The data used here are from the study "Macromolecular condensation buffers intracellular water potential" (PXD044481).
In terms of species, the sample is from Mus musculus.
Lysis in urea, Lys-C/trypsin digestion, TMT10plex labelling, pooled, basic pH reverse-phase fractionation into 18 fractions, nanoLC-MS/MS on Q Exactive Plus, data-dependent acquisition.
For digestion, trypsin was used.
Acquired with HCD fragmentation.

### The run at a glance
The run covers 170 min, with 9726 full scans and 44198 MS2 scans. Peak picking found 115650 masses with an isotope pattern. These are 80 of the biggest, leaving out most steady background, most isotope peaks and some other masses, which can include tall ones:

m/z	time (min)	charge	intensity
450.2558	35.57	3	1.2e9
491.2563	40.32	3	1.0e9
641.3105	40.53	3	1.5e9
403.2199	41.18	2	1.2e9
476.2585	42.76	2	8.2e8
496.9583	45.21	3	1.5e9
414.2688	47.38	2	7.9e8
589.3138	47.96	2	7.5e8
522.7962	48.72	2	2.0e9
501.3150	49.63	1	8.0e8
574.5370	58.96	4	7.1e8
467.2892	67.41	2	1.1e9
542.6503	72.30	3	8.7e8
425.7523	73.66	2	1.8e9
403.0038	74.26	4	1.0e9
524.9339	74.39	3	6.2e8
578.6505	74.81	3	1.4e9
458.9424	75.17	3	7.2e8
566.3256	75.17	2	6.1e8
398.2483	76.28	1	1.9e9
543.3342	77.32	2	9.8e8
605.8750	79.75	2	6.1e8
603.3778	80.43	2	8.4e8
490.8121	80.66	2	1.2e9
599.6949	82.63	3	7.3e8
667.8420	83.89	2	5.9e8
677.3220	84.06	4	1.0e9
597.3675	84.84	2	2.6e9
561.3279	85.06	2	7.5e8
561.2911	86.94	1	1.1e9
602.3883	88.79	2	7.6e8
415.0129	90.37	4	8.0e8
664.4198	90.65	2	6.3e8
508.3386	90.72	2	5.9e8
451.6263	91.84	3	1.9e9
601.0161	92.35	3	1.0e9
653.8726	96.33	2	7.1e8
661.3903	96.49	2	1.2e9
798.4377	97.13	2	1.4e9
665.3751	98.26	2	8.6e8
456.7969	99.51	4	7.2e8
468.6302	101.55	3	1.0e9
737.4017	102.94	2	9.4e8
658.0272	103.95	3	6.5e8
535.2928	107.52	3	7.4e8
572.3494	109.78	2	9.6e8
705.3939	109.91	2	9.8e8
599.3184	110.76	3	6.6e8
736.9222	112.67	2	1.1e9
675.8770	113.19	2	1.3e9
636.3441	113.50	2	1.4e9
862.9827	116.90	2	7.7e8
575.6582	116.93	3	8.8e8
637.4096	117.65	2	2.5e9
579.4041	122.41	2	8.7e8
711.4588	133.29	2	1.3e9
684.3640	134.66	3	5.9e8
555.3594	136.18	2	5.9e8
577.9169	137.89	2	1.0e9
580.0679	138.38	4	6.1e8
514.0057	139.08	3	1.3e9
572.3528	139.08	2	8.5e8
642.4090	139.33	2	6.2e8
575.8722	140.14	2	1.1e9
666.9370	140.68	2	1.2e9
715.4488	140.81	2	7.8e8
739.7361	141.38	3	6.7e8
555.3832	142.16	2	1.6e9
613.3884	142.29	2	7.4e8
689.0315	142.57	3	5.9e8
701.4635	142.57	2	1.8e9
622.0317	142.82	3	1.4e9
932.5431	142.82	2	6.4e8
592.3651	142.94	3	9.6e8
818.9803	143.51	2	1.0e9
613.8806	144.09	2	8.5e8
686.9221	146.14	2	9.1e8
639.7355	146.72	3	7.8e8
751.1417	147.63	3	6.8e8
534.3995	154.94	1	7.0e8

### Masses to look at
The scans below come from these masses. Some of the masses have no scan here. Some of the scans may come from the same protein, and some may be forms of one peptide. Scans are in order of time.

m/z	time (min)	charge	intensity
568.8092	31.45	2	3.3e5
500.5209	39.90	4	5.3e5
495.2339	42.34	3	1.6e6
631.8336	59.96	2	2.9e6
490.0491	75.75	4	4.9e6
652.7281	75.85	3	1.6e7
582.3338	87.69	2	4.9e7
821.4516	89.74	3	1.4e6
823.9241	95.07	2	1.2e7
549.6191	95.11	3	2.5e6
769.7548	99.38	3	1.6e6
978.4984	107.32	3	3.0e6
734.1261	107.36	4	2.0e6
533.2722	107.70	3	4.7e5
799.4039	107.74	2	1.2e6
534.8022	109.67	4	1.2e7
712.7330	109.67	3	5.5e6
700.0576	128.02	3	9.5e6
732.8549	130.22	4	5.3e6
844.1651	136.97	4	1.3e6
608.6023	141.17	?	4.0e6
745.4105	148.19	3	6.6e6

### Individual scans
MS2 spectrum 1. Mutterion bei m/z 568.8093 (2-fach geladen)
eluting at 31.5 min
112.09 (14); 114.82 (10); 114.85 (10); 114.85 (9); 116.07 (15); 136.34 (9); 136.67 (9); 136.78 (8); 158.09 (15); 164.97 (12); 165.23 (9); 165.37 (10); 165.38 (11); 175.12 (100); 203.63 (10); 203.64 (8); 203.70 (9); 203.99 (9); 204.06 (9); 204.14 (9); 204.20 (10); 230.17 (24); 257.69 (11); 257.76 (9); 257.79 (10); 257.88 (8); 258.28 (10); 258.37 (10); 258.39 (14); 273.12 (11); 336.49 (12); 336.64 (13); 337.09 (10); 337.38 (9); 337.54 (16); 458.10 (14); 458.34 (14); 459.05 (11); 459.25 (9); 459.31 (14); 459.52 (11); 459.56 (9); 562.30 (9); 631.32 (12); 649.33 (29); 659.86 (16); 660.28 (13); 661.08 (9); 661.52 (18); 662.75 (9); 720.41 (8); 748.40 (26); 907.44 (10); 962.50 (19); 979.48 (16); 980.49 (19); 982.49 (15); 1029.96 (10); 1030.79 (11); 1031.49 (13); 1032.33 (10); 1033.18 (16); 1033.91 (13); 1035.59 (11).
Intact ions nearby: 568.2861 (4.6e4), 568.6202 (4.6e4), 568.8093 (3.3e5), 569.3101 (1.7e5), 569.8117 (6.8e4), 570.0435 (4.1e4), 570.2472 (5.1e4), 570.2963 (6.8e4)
Possible identities:
* (+229.16)-SASSSVVDR 98%
Source protein: Tyrosine-protein phosphatase non-receptor type 12 (Ptpn12, P35831)
Ions assigned: 175.12 y1, 649.33 b5, 748.40 b6, 230.17 cleaved tag, 962.50 b8, 158.09 y1-NH3, 112.09 immonium R-NH3, 631.32 b5-H2O, 273.12 y2-NH3, 562.30 b4, 720.41 a6

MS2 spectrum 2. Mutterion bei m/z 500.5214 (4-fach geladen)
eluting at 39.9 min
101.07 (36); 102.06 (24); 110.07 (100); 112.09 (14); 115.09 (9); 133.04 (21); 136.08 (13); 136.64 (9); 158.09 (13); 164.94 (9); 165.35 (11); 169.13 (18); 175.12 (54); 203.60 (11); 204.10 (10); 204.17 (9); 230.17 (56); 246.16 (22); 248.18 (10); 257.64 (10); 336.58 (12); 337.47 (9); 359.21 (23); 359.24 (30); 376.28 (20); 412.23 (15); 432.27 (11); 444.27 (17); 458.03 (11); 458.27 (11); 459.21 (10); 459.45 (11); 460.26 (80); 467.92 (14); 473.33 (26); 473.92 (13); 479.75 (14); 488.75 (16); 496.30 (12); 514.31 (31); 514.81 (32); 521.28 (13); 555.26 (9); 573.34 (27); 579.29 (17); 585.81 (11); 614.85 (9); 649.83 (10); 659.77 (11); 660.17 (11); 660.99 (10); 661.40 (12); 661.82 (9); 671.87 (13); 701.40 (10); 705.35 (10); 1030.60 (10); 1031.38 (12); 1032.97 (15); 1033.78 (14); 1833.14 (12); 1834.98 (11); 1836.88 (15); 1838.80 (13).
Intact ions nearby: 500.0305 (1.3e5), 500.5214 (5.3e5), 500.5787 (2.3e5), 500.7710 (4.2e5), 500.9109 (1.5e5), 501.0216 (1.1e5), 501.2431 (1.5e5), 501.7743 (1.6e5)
Possible identities:
* (+229.16)-ETIQQEK(+229.16)EHNER 99%
Source protein: Thymosin beta 15b like (Tmsb15l, Q8C0W0)
Ions assigned: 110.07 immonium H, 460.26 b2, 230.17 cleaved tag, 175.12 y1, 101.07 immonium Q, 573.34 b3, 102.06 immonium E, 359.21 b1, 112.09 immonium R-NH3, 521.28 y6++, 158.09 y1-NH3, 432.27 a2, 585.81 y7++, 649.83 y8++, 701.40 b4, 705.35 y9-NH3++, 555.26 y4

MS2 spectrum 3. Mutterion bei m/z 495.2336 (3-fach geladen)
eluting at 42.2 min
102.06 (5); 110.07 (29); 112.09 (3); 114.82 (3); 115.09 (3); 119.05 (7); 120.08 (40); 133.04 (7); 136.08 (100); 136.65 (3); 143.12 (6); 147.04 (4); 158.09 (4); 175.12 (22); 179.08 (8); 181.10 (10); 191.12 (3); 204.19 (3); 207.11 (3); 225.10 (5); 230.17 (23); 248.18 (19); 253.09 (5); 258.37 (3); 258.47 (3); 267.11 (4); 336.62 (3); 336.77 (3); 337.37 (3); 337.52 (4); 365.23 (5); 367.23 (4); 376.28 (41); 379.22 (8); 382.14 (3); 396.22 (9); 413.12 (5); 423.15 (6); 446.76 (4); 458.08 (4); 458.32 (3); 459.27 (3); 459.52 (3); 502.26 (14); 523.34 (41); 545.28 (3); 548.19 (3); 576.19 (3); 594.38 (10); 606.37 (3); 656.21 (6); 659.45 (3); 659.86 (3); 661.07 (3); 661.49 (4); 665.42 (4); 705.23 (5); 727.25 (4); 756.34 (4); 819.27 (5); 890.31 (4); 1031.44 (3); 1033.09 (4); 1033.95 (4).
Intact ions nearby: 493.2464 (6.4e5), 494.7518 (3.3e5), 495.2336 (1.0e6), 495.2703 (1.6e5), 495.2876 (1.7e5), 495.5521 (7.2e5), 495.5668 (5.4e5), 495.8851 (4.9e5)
Possible identities:
* YC(+57.02)DHENAAFK(+229.16) 99%
Source protein: Torsin-1A-interacting protein 1 (Tor1aip1, Q921T2) (or a close relative)
Ions assigned: 136.08 immonium Y, 376.28 y1, 523.34 y2, 120.08 immonium F, 110.07 immonium H, 230.17 cleaved tag, 594.38 y3, 133.04 immonium C(cam), 102.06 immonium E, 819.27 b6, 253.09 internal DH, 413.12 internal C(+57.02)DH, 705.23 b5, 225.10 internal DH-CO, 890.31 b7, 665.42 y4, 267.11 internal HE, 576.19 b4, 548.19 a4, 382.14 internal DHE

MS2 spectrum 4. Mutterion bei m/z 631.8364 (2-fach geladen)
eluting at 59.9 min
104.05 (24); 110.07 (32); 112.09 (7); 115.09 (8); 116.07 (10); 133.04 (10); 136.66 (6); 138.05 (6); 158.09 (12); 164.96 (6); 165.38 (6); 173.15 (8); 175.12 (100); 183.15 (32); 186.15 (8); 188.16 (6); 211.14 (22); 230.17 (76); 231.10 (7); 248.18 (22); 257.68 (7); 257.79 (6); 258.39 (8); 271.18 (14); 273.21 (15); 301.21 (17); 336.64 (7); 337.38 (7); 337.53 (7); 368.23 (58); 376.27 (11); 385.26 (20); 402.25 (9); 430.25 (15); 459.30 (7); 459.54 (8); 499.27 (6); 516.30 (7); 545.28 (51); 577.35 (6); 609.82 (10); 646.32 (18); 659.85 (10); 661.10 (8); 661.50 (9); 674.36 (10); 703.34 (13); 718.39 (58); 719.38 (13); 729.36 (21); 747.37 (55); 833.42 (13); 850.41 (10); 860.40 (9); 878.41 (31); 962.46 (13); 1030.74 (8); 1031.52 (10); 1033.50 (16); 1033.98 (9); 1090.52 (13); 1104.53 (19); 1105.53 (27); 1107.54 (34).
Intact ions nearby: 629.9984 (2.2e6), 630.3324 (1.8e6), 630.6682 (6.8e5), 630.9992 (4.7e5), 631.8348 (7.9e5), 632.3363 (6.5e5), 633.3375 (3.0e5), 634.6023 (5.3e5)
Possible identities:
* (+229.16)-AEDTTMPIR 99%
Source protein: Heterochromatin protein 1-binding protein 3 (Hp1bp3, Q3TEA8)
Ions assigned: 175.12 y1, 230.17 cleaved tag, 368.23 y3-NH3, 718.39 y6, 747.37 b5, 545.28 b3, 183.15 internal PI-CO, 878.41 b6, 104.05 immonium M, 211.14 internal PI, 729.36 b5-H2O, 385.26 y3, 646.32 b4, 301.21 b1, 273.21 a1, 430.25 b2, 271.18 y2-NH3, 833.42 y7, 962.46 y8, 719.38 a5, 158.09 y1-NH3, 850.41 a6, 860.40 b6-H2O, 402.25 a2, 516.30 y4, 112.09 immonium R-NH3, 499.27 y4-NH3

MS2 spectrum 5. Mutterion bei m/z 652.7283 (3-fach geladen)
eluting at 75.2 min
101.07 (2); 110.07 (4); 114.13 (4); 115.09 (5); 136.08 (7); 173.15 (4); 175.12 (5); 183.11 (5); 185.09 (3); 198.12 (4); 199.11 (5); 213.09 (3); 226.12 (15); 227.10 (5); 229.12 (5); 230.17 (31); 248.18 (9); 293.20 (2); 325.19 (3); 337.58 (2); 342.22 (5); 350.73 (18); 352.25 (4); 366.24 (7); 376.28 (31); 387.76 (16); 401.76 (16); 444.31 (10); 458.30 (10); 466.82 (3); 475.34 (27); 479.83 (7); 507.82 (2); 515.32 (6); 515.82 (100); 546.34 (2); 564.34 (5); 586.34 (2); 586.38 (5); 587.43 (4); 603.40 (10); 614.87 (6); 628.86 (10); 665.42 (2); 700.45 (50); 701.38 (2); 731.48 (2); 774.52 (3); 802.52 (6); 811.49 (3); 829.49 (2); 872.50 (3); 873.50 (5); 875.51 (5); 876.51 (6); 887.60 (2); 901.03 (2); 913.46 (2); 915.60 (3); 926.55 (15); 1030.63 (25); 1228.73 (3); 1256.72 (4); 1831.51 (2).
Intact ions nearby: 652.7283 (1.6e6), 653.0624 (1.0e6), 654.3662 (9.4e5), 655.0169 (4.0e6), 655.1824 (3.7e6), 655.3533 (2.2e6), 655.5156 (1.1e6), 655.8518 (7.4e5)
Possible identities:
* (+229.16)-K(+229.16)GSALDPEPQVK(+229.16) 99%
Source protein: Heterochromatin protein 1-binding protein 3 (Hp1bp3, Q3TEA8)
Ions assigned: 515.82 b6++, 700.45 y4, 376.28 y1, 230.17 cleaved tag, 475.34 y2, 1030.63 b6, 350.73 y4++, 401.76 b4++, 226.12 internal PQ, 926.55 y6, 628.86 b8++, 603.40 y3, 458.30 b5++, 366.24 b3++, 802.52 b4, 227.10 internal PE, 342.22 y4-NH3++, 199.11 internal PE-CO, 564.34 b7++, 229.12 internal LD, 586.38 y3-NH3, 587.43 b1, 1256.72 b8, 198.12 internal PQ-CO, 213.09 internal DP, 915.60 b5, 811.49 y5-H2O, 774.52 a4, 1228.73 a8, 185.09 internal DP-CO, 325.19 internal PQV, 101.07 immonium Q, 731.48 b3, 887.60 a5, 829.49 y5

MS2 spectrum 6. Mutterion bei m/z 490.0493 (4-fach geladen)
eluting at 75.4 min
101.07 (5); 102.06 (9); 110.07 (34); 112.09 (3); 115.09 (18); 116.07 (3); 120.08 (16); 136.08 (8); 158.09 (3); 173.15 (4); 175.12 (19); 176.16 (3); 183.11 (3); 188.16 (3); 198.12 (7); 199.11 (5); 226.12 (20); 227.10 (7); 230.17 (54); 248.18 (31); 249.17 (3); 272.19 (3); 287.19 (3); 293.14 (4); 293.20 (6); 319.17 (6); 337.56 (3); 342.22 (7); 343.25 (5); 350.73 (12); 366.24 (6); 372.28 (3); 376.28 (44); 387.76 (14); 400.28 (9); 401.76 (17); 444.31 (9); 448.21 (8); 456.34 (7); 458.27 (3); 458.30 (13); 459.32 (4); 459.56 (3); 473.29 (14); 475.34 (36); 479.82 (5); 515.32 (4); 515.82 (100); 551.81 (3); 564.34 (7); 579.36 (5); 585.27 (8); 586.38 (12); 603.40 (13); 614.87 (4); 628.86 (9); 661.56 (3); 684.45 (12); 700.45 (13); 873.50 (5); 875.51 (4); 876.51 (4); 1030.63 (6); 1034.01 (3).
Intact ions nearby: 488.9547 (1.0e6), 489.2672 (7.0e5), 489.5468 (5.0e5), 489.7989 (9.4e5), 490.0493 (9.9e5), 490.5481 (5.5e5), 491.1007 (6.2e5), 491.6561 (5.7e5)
Possible identities:
* (+229.16)-K(+229.16)GSALDPEPQVK(+229.16) selected as M+1 99%
Source protein: Heterochromatin protein 1-binding protein 3 (Hp1bp3, Q3TEA8)
Ions assigned: 515.82 b6++, 230.17 cleaved tag, 376.28 y1, 475.34 y2, 226.12 internal PQ, 401.76 b4++, 603.40 y3, 700.45 y4, 458.30 b5++, 586.38 y3-NH3, 350.73 y4++, 628.86 b8++, 102.06 immonium E, 227.10 internal PE, 198.12 internal PQ-CO, 564.34 b7++, 342.22 y4-NH3++, 366.24 b3++, 1030.63 b6, 101.07 immonium Q, 199.11 internal PE-CO

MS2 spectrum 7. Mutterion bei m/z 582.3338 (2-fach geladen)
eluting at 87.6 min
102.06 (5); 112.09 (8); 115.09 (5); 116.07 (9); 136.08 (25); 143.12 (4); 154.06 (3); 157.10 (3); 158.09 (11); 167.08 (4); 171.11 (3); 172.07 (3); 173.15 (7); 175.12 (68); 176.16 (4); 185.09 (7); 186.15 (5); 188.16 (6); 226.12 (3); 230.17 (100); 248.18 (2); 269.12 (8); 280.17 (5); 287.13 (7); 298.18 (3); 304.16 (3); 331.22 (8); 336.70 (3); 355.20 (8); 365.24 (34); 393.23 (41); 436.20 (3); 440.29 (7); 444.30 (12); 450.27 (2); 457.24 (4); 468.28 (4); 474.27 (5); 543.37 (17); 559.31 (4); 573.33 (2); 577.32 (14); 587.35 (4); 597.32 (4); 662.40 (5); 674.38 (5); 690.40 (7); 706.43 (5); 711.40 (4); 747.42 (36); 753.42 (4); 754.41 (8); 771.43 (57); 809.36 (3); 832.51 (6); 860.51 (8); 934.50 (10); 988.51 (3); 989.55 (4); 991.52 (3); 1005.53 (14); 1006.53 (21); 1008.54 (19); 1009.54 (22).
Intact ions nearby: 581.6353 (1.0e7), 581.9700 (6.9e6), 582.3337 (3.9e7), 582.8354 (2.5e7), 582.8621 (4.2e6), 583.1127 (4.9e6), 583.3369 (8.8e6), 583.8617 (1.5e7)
Possible identities:
* (+229.16)-YPSLGLER 99%
Source protein: Heterochromatin protein 1-binding protein 3 (Hp1bp3, Q3TEA8)
Ions assigned: 230.17 cleaved tag, 175.12 y1, 771.43 y7, 393.23 b1, 747.42 b5, 365.24 a1, 136.08 immonium Y, 577.32 b3, 158.09 y1-NH3, 754.41 y7-NH3, 860.51 b6, 112.09 immonium R-NH3, 355.20 internal PSLG, 287.13 y2-NH3, 690.40 b4, 185.09 internal PS, 832.51 a6, 662.40 a4, 280.17 internal PSL-H2O, 674.38 y6, 102.06 immonium E, 474.27 y4, 167.08 internal PS-H2O, 989.55 b7, 143.12 internal LG-CO, 457.24 y4-NH3, 468.28 internal PSLGL, 559.31 b3-H2O, 587.35 y5, 597.32 internal PSLGLE, 753.42 y7-H2O, 171.11 internal LG, 304.16 y2, 298.18 internal PSL, 157.10 internal PS-CO, 573.33 p-H2O++
Another precursor seems to contribute: (+229.16)-TIVYLDGSTQTC(+57.02)R, charge 3, m/z 581.64; its peaks: 436.20 y3, 444.30 b2, 543.37 b3, 706.43 b4, 809.36 y7

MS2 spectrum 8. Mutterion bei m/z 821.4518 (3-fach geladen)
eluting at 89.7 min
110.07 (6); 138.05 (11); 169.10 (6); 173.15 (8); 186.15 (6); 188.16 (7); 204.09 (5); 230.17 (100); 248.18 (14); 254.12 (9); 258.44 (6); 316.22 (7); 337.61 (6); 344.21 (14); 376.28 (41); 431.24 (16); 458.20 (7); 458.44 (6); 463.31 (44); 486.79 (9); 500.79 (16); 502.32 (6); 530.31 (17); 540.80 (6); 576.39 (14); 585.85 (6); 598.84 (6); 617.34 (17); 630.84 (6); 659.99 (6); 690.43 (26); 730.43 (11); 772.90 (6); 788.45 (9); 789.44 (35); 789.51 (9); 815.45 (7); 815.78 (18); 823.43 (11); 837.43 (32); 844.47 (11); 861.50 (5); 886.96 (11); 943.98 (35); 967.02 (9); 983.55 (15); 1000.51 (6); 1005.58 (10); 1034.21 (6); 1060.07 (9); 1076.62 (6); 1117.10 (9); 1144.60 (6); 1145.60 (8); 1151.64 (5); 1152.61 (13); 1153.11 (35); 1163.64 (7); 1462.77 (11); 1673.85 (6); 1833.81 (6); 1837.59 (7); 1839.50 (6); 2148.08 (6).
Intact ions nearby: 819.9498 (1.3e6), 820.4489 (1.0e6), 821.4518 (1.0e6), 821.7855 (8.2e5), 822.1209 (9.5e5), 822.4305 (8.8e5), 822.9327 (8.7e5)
Possible identities:
* (+229.16)-NSVSINRPAMSASEVNISK(+229.16) 99%
Source protein: Triacylglycerol hydrolase DDHD2 (Ddhd2, Q80Y98)
Ions assigned: 230.17 cleaved tag, 463.31 y2, 376.28 y1, 943.98 b16++, 837.43 b14++, 690.43 y4, 815.78 p-NH3+++, 530.31 b3, 617.34 b4, 500.79 b7++, 431.24 b2, 983.55 b7-NH3, 344.21 b1, 576.39 y3, 730.43 b5, 844.47 b6, 1462.77 y12, 886.96 b15++, 1005.58 y7, 967.02 y16++, 1060.07 y18++, 789.51 y5, 1163.64 y9, 316.22 a1, 815.45 p-H2O+++, 772.90 b13++, 1673.85 b14, 540.80 b8-NH3++, 1076.62 y8, 169.10 internal PA, 502.32 a3, 1151.64 b9-NH3

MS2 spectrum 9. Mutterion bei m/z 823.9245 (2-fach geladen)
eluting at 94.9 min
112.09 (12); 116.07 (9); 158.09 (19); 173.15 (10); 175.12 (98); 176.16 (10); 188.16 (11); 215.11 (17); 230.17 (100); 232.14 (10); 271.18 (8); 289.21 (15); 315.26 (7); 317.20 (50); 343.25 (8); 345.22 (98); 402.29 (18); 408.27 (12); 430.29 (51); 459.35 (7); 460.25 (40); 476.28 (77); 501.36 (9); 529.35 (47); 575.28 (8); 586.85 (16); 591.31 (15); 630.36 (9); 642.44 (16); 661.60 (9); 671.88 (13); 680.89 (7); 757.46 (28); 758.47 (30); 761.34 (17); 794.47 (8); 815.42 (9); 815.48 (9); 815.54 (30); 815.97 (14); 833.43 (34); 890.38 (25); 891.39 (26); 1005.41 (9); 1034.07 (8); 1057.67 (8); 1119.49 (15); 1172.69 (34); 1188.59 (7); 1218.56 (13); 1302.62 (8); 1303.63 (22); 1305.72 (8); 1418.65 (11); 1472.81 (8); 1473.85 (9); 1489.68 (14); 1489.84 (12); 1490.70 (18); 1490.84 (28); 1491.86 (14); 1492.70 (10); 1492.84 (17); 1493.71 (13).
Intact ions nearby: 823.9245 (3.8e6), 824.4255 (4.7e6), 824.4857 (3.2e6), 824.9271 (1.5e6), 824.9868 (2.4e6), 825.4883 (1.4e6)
Possible identities:
* (+229.16)-SLVIDEGEDDLGR 99%
Source protein: Copper chaperone for superoxide dismutase (Ccs, Q9WU84)
Ions assigned: 230.17 cleaved tag, 175.12 y1, 345.22 y3, 430.29 b2, 317.20 b1, 529.35 b3, 460.25 y4, 757.46 b5, 891.39 y8 isotope, 890.38 y8, 158.09 y1-NH3, 402.29 a2, 761.34 y7, 215.11 y2-NH3, 642.44 b4, 289.21 a1, 112.09 immonium R-NH3, 232.14 y2, 501.36 a3, 1005.41 y9, 815.42 p-NH3++, 575.28 y5, 1302.62 b10
Another precursor seems to contribute: (+229.16)-LK(+229.16)DLEDSTLR, charge 2, m/z 824.49; its peaks: 476.28 y4, 591.31 y5, 815.54 b3, 833.43 y7, 1057.67 b5, 1172.69 b6, 1305.72 y9, 1473.85 b9

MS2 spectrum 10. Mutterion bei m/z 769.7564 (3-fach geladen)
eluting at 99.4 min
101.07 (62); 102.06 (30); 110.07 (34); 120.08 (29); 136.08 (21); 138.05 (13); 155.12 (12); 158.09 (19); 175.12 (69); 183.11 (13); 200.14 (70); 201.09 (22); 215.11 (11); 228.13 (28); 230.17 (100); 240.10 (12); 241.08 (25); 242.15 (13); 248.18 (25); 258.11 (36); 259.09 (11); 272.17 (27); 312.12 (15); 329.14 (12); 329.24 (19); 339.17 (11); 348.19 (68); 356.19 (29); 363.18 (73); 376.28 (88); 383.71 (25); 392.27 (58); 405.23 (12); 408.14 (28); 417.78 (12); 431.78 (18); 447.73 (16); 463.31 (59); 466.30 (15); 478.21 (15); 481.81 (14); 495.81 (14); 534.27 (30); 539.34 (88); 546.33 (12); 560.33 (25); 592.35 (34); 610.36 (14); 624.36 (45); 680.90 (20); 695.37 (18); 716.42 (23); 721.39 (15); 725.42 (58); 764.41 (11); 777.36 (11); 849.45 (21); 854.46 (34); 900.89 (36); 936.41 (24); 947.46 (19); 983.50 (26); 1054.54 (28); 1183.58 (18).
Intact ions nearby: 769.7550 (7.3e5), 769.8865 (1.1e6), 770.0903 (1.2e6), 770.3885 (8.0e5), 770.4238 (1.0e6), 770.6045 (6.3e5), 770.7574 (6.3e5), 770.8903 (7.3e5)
Possible identities:
* (+229.16)-K(+229.16)FQQEQLAVQDEMVR 99%
Source protein: MICOS complex subunit Mic25 (Chchd6, Q91VN4)
Ions assigned: 230.17 cleaved tag, 175.12 y1, 101.07 immonium Q, 624.36 b6++, 534.27 y4, 102.06 immonium E, 120.08 immonium F, 560.33 b5++, 716.42 b8++, 680.90 b7++, 158.09 y1-NH3, 947.46 y8, 431.78 b3++, 495.81 b4++, 405.23 y3, 777.36 y6

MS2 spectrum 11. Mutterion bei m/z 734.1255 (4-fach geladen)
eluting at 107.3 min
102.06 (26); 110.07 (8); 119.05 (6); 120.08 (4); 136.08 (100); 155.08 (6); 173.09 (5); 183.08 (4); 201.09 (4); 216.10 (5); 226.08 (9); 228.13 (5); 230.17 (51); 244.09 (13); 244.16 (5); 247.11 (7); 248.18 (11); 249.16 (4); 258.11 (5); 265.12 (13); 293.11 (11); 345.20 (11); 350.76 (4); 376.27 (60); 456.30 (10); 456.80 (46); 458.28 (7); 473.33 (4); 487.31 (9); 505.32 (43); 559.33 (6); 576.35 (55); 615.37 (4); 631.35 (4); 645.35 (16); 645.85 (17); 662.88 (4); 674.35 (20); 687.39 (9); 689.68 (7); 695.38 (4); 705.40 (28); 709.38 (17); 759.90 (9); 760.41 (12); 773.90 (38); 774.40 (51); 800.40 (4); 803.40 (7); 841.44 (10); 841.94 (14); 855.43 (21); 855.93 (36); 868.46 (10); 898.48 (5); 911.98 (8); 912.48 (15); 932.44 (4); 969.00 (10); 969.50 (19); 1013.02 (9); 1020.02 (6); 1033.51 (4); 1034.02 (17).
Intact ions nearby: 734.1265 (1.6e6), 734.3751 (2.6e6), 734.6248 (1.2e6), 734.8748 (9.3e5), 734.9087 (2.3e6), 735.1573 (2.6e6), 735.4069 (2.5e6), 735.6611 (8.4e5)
Possible identities:
* (+229.16)-DLTDEEK(+229.16)QEYLNEYEAEK(+229.16) 99%
Source protein: SWI/SNF-related matrix-associated actin-dependent regulator of chromatin subfamily E member 1 (Smarce1, O54941)
Ions assigned: 136.08 immonium Y, 376.27 y1, 576.35 y3, 774.40 b9++ isotope, 230.17 cleaved tag, 505.32 y2, 773.90 b9++, 855.93 b10++ isotope, 705.40 y4, 102.06 immonium E, 855.43 b10++, 674.35 b4, 969.50 b12++ isotope, 709.38 b8++, 645.85 b7++ isotope, 645.35 b7++, 912.48 b11++ isotope, 244.09 internal NE, 265.12 internal EY-CO, 293.11 internal EY, 345.20 b1, 868.46 y5, 969.00 b12++, 487.31 y2-H2O, 687.39 y4-H2O, 226.08 internal NE-H2O, 911.98 b11++, 803.40 b5, 458.28 b2, 559.33 b3, 258.11 internal QE, 216.10 internal NE-CO, 173.09 internal EA-CO, 228.13 internal LN, 244.16 y2-H2O++, 932.44 b6, 183.08 internal EA-H2O, 1033.51 b13++, 201.09 internal EA, 615.37 internal EK(+229.16)Q

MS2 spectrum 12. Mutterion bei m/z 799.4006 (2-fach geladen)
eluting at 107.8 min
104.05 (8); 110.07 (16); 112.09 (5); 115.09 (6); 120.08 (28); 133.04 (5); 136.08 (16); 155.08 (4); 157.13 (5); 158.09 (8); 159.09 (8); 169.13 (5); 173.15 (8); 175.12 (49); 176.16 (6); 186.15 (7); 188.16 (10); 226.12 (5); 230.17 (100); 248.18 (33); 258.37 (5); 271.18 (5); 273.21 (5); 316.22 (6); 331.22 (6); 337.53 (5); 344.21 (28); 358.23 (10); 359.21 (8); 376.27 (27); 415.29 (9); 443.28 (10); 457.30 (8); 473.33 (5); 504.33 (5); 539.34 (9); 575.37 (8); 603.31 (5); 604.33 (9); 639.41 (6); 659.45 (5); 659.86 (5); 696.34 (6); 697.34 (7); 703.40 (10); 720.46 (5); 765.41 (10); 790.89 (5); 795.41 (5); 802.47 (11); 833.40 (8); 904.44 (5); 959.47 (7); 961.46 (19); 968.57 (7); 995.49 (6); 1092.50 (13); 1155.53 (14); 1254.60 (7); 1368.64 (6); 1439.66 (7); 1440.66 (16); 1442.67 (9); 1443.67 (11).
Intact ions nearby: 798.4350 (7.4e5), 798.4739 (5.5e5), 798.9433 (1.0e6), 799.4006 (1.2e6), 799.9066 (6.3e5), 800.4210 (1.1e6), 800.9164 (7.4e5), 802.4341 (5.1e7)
Possible identities:
* (+229.16)-NVC(+57.02)TEAGMFAIR 99%
Source protein: 26S proteasome regulatory subunit 10B (Psmc6, P62334)
Ions assigned: 230.17 cleaved tag, 175.12 y1, 120.08 immonium F, 344.21 b1, 961.46 b7, 1155.53 y10, 1092.50 b8, 765.41 y7, 443.28 b2, 415.29 a2, 833.40 b5, 158.09 y1-NH3, 104.05 immonium M, 1254.60 y11, 995.49 y9, 316.22 a1, 603.31 b3, 133.04 immonium C(cam), 904.44 b6, 271.18 y2-NH3, 112.09 immonium R-NH3, 790.89 p-NH3++

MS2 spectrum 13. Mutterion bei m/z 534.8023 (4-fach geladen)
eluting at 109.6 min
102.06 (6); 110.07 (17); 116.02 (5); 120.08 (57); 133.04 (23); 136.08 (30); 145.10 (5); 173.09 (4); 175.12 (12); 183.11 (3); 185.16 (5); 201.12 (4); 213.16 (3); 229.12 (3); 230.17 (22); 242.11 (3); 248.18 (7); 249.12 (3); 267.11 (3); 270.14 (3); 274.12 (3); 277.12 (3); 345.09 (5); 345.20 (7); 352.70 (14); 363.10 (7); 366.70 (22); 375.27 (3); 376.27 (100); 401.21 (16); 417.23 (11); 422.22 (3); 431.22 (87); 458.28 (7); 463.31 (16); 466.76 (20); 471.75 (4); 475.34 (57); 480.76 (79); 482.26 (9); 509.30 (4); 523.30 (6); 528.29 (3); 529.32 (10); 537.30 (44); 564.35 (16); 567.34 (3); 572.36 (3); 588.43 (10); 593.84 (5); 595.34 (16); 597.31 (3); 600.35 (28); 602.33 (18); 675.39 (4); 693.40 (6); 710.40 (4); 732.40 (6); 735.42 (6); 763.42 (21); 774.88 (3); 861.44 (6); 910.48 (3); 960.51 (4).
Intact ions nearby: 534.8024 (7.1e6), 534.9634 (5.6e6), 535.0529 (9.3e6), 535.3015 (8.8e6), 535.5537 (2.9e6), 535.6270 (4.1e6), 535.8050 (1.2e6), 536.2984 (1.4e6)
Possible identities:
* (+229.16)-DHLHEVLLC(+57.02)SDLVK(+229.16) 99%
Source protein: MICOS complex subunit Mic25 (Chchd6, Q91VN4)
Ions assigned: 376.27 y1, 431.22 b5++, 480.76 b6++, 475.34 y2, 537.30 b7++, 133.04 immonium C(cam), 230.17 cleaved tag, 366.70 b4++, 466.76 y6-H2O++, 110.07 immonium H, 595.34 b3, 588.43 y3, 482.26 b2, 363.10 internal C(+57.02)SD, 345.20 b1, 523.30 y7-H2O++, 102.06 immonium E, 861.44 b5, 732.40 b4, 185.16 internal VL-CO, 345.09 internal C(+57.02)SD-H2O, 593.84 b8++, 201.12 internal EV-CO, 471.75 b6-H2O++, 960.51 b6, 774.88 b11++, 567.34 a3, 422.22 b5-H2O++, 267.11 internal HE, 274.12 internal LC(+57.02), 229.12 internal EV, 213.16 internal VL, 528.29 b7-H2O++

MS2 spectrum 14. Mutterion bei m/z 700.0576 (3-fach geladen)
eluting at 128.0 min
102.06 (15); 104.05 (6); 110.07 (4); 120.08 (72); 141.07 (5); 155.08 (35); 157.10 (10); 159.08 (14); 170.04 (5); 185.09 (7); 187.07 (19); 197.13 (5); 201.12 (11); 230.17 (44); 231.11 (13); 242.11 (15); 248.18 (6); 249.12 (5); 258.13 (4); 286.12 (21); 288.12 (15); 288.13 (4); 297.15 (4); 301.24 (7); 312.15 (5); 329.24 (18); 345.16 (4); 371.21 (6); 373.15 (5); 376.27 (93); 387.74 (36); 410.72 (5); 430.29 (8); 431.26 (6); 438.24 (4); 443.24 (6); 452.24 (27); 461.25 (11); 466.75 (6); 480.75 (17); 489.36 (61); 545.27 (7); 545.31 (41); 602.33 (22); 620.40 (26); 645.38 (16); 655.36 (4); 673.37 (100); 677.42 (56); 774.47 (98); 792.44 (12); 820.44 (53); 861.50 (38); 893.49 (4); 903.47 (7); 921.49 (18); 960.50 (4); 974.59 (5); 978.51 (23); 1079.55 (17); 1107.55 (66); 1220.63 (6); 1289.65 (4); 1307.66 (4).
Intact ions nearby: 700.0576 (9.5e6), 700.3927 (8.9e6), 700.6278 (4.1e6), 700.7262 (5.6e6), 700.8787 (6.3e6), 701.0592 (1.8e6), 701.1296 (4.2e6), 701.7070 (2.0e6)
Possible identities: not identified

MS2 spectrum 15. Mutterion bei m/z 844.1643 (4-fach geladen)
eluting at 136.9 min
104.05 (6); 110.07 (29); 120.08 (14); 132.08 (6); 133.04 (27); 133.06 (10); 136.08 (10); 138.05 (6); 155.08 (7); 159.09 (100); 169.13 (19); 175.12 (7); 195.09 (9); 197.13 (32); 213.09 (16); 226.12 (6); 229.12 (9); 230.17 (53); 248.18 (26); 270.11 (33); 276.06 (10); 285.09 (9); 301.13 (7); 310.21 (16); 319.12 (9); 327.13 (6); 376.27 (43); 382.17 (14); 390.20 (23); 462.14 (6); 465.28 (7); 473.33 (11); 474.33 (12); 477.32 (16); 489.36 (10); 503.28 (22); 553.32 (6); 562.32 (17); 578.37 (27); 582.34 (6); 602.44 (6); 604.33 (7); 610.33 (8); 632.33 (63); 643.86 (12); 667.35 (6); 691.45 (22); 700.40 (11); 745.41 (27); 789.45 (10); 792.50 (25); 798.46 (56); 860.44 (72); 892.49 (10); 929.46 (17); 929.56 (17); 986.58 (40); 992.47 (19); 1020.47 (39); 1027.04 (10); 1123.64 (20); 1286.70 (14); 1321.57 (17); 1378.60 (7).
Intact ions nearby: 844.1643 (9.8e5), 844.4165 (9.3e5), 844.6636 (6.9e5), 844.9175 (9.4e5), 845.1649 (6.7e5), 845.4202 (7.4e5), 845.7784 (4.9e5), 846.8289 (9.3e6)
Possible identities:
* (+229.16)-C(+57.02)IELDC(+57.02)WDGPDGMPVIYHGHTLTTK(+229.16) 99%
Source protein: 1-phosphatidylinositol 4,5-bisphosphate phosphodiesterase gamma-1 (Plcg1, Q62077)
Ions assigned: 159.09 immonium W, 860.44 b5, 632.33 b3, 798.46 y12++, 230.17 cleaved tag, 376.27 y1, 986.58 y7, 1020.47 b6, 270.11 internal DGP, 197.13 internal PV, 110.07 immonium H, 745.41 b4, 578.37 y3, 133.04 immonium C(cam), 792.50 y5, 390.20 b1, 691.45 y4, 503.28 b2, 1123.64 y8, 992.47 a6, 169.13 internal PV-CO, 929.56 y6, 562.32 y8++, 1321.57 b8, 310.21 internal PVI, 213.09 internal PD, 477.32 y2, 1286.70 y9, 643.86 y9++, 700.40 y10++, 276.06 internal DC(+57.02), 892.49 y14++, 789.45 y12-H2O++, 136.08 immonium Y, 1027.04 y17++, 229.12 internal LD, 195.09 internal HG, 610.33 internal PVIYH, 465.28 y6++, 155.08 internal GP, 1378.60 b9, 604.33 a3, 301.13 internal YH, 327.13 internal GPDG, 104.05 immonium M, 462.14 internal DC(+57.02)W, 553.32 y8-H2O++, 667.35 internal PVIYHG

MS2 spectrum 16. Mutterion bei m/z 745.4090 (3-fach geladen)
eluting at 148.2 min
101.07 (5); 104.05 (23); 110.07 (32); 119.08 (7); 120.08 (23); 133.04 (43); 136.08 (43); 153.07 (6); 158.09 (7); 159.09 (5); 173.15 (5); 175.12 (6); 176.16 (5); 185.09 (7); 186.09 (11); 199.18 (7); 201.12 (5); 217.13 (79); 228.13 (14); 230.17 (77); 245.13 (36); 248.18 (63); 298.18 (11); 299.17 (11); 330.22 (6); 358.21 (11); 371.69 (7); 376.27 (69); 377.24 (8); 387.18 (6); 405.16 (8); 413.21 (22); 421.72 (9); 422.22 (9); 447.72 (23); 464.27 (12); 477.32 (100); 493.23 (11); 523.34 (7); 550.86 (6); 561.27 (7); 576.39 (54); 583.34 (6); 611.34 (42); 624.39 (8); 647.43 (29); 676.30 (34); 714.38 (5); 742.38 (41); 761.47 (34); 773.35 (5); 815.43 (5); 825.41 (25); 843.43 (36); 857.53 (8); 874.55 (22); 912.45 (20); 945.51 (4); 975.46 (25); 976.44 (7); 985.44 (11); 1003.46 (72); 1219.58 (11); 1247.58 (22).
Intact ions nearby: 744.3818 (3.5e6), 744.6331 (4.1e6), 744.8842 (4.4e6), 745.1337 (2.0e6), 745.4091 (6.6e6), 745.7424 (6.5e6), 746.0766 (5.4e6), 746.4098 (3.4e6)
Possible identities:
* (+229.16)-FSFMTC(+57.02)PFILNAVTK(+229.16) 99%
Source protein: Ubiquitin-protein ligase E3A (Ube3a, O08759)
Ions assigned: 477.32 y2, 217.13 internal PF-CO, 230.17 cleaved tag, 1003.46 b6, 376.27 y1, 576.39 y3, 133.04 immonium C(cam), 611.34 b3, 742.38 b4, 245.13 internal PF, 843.43 b5, 761.47 y5, 647.43 y4, 975.46 a6, 825.41 b5-H2O, 120.08 immonium F, 104.05 immonium M, 874.55 y6, 1247.58 b8, 228.13 internal LN, 464.27 b2, 985.44 b6-H2O, 1219.58 a8, 358.21 internal PFI, 186.09 internal NA, 299.17 internal LNA, 377.24 b1, 405.16 internal C(+57.02)PF, 857.53 y6-NH3, 158.09 internal NA-CO, 583.34 a3, 714.38 a4, 815.43 a5, 201.12 internal VT

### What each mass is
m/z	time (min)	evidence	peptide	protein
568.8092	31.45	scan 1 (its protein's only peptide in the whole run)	(+229.16)-SASSSVVDR	Ptpn12 (rests on one peptide)
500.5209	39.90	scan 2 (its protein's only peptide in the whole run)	(+229.16)-ETIQQEK(+229.16)EHNER	Tmsb15l (rests on one peptide)
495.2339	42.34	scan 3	YC(+57.02)DHENAAFK(+229.16)	Tor1aip1 (or a close relative)
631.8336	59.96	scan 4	(+229.16)-AEDTTMPIR	Hp1bp3
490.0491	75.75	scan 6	(+229.16)-K(+229.16)GSALDPEPQVK(+229.16) selected as M+1	Hp1bp3
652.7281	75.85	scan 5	(+229.16)-K(+229.16)GSALDPEPQVK(+229.16)	Hp1bp3
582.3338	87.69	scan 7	(+229.16)-YPSLGLER	Hp1bp3
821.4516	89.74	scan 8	(+229.16)-NSVSINRPAMSASEVNISK(+229.16)	Ddhd2
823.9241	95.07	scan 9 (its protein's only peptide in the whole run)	(+229.16)-SLVIDEGEDDLGR	Ccs (rests on one peptide)
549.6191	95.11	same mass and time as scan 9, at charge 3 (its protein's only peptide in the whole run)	(+229.16)-SLVIDEGEDDLGR	Ccs (rests on one peptide)
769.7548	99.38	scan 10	(+229.16)-K(+229.16)FQQEQLAVQDEMVR	Chchd6
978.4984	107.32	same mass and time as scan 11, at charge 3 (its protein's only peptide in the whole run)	(+229.16)-DLTDEEK(+229.16)QEYLNEYEAEK(+229.16)	Smarce1 (rests on one peptide)
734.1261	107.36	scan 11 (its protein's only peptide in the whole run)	(+229.16)-DLTDEEK(+229.16)QEYLNEYEAEK(+229.16)	Smarce1 (rests on one peptide)
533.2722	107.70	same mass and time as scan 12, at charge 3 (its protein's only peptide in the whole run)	(+229.16)-NVC(+57.02)TEAGMFAIR	Psmc6 (rests on one peptide)
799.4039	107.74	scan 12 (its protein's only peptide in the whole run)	(+229.16)-NVC(+57.02)TEAGMFAIR	Psmc6 (rests on one peptide)
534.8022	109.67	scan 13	(+229.16)-DHLHEVLLC(+57.02)SDLVK(+229.16)	Chchd6
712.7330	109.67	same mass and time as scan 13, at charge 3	(+229.16)-DHLHEVLLC(+57.02)SDLVK(+229.16)	Chchd6
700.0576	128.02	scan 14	unassigned	-
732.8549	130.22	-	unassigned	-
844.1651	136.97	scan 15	(+229.16)-C(+57.02)IELDC(+57.02)WDGPDGMPVIYHGHTLTTK(+229.16)	Plcg1
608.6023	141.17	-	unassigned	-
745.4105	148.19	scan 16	(+229.16)-FSFMTC(+57.02)PFILNAVTK(+229.16)	Ube3a

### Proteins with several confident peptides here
- Scans 4, 5, 6 and 7: 3 peptides of Heterochromatin protein 1-binding protein 3 (Hp1bp3, Q3TEA8). These scans cover residues 34-42, 193-200 and 247-258 of its 554 residues.
- Scans 10 and 13: 2 peptides of MICOS complex subunit Mic25 (Chchd6, Q91VN4). These scans cover residues 127-141 and 248-261 of its 273 residues.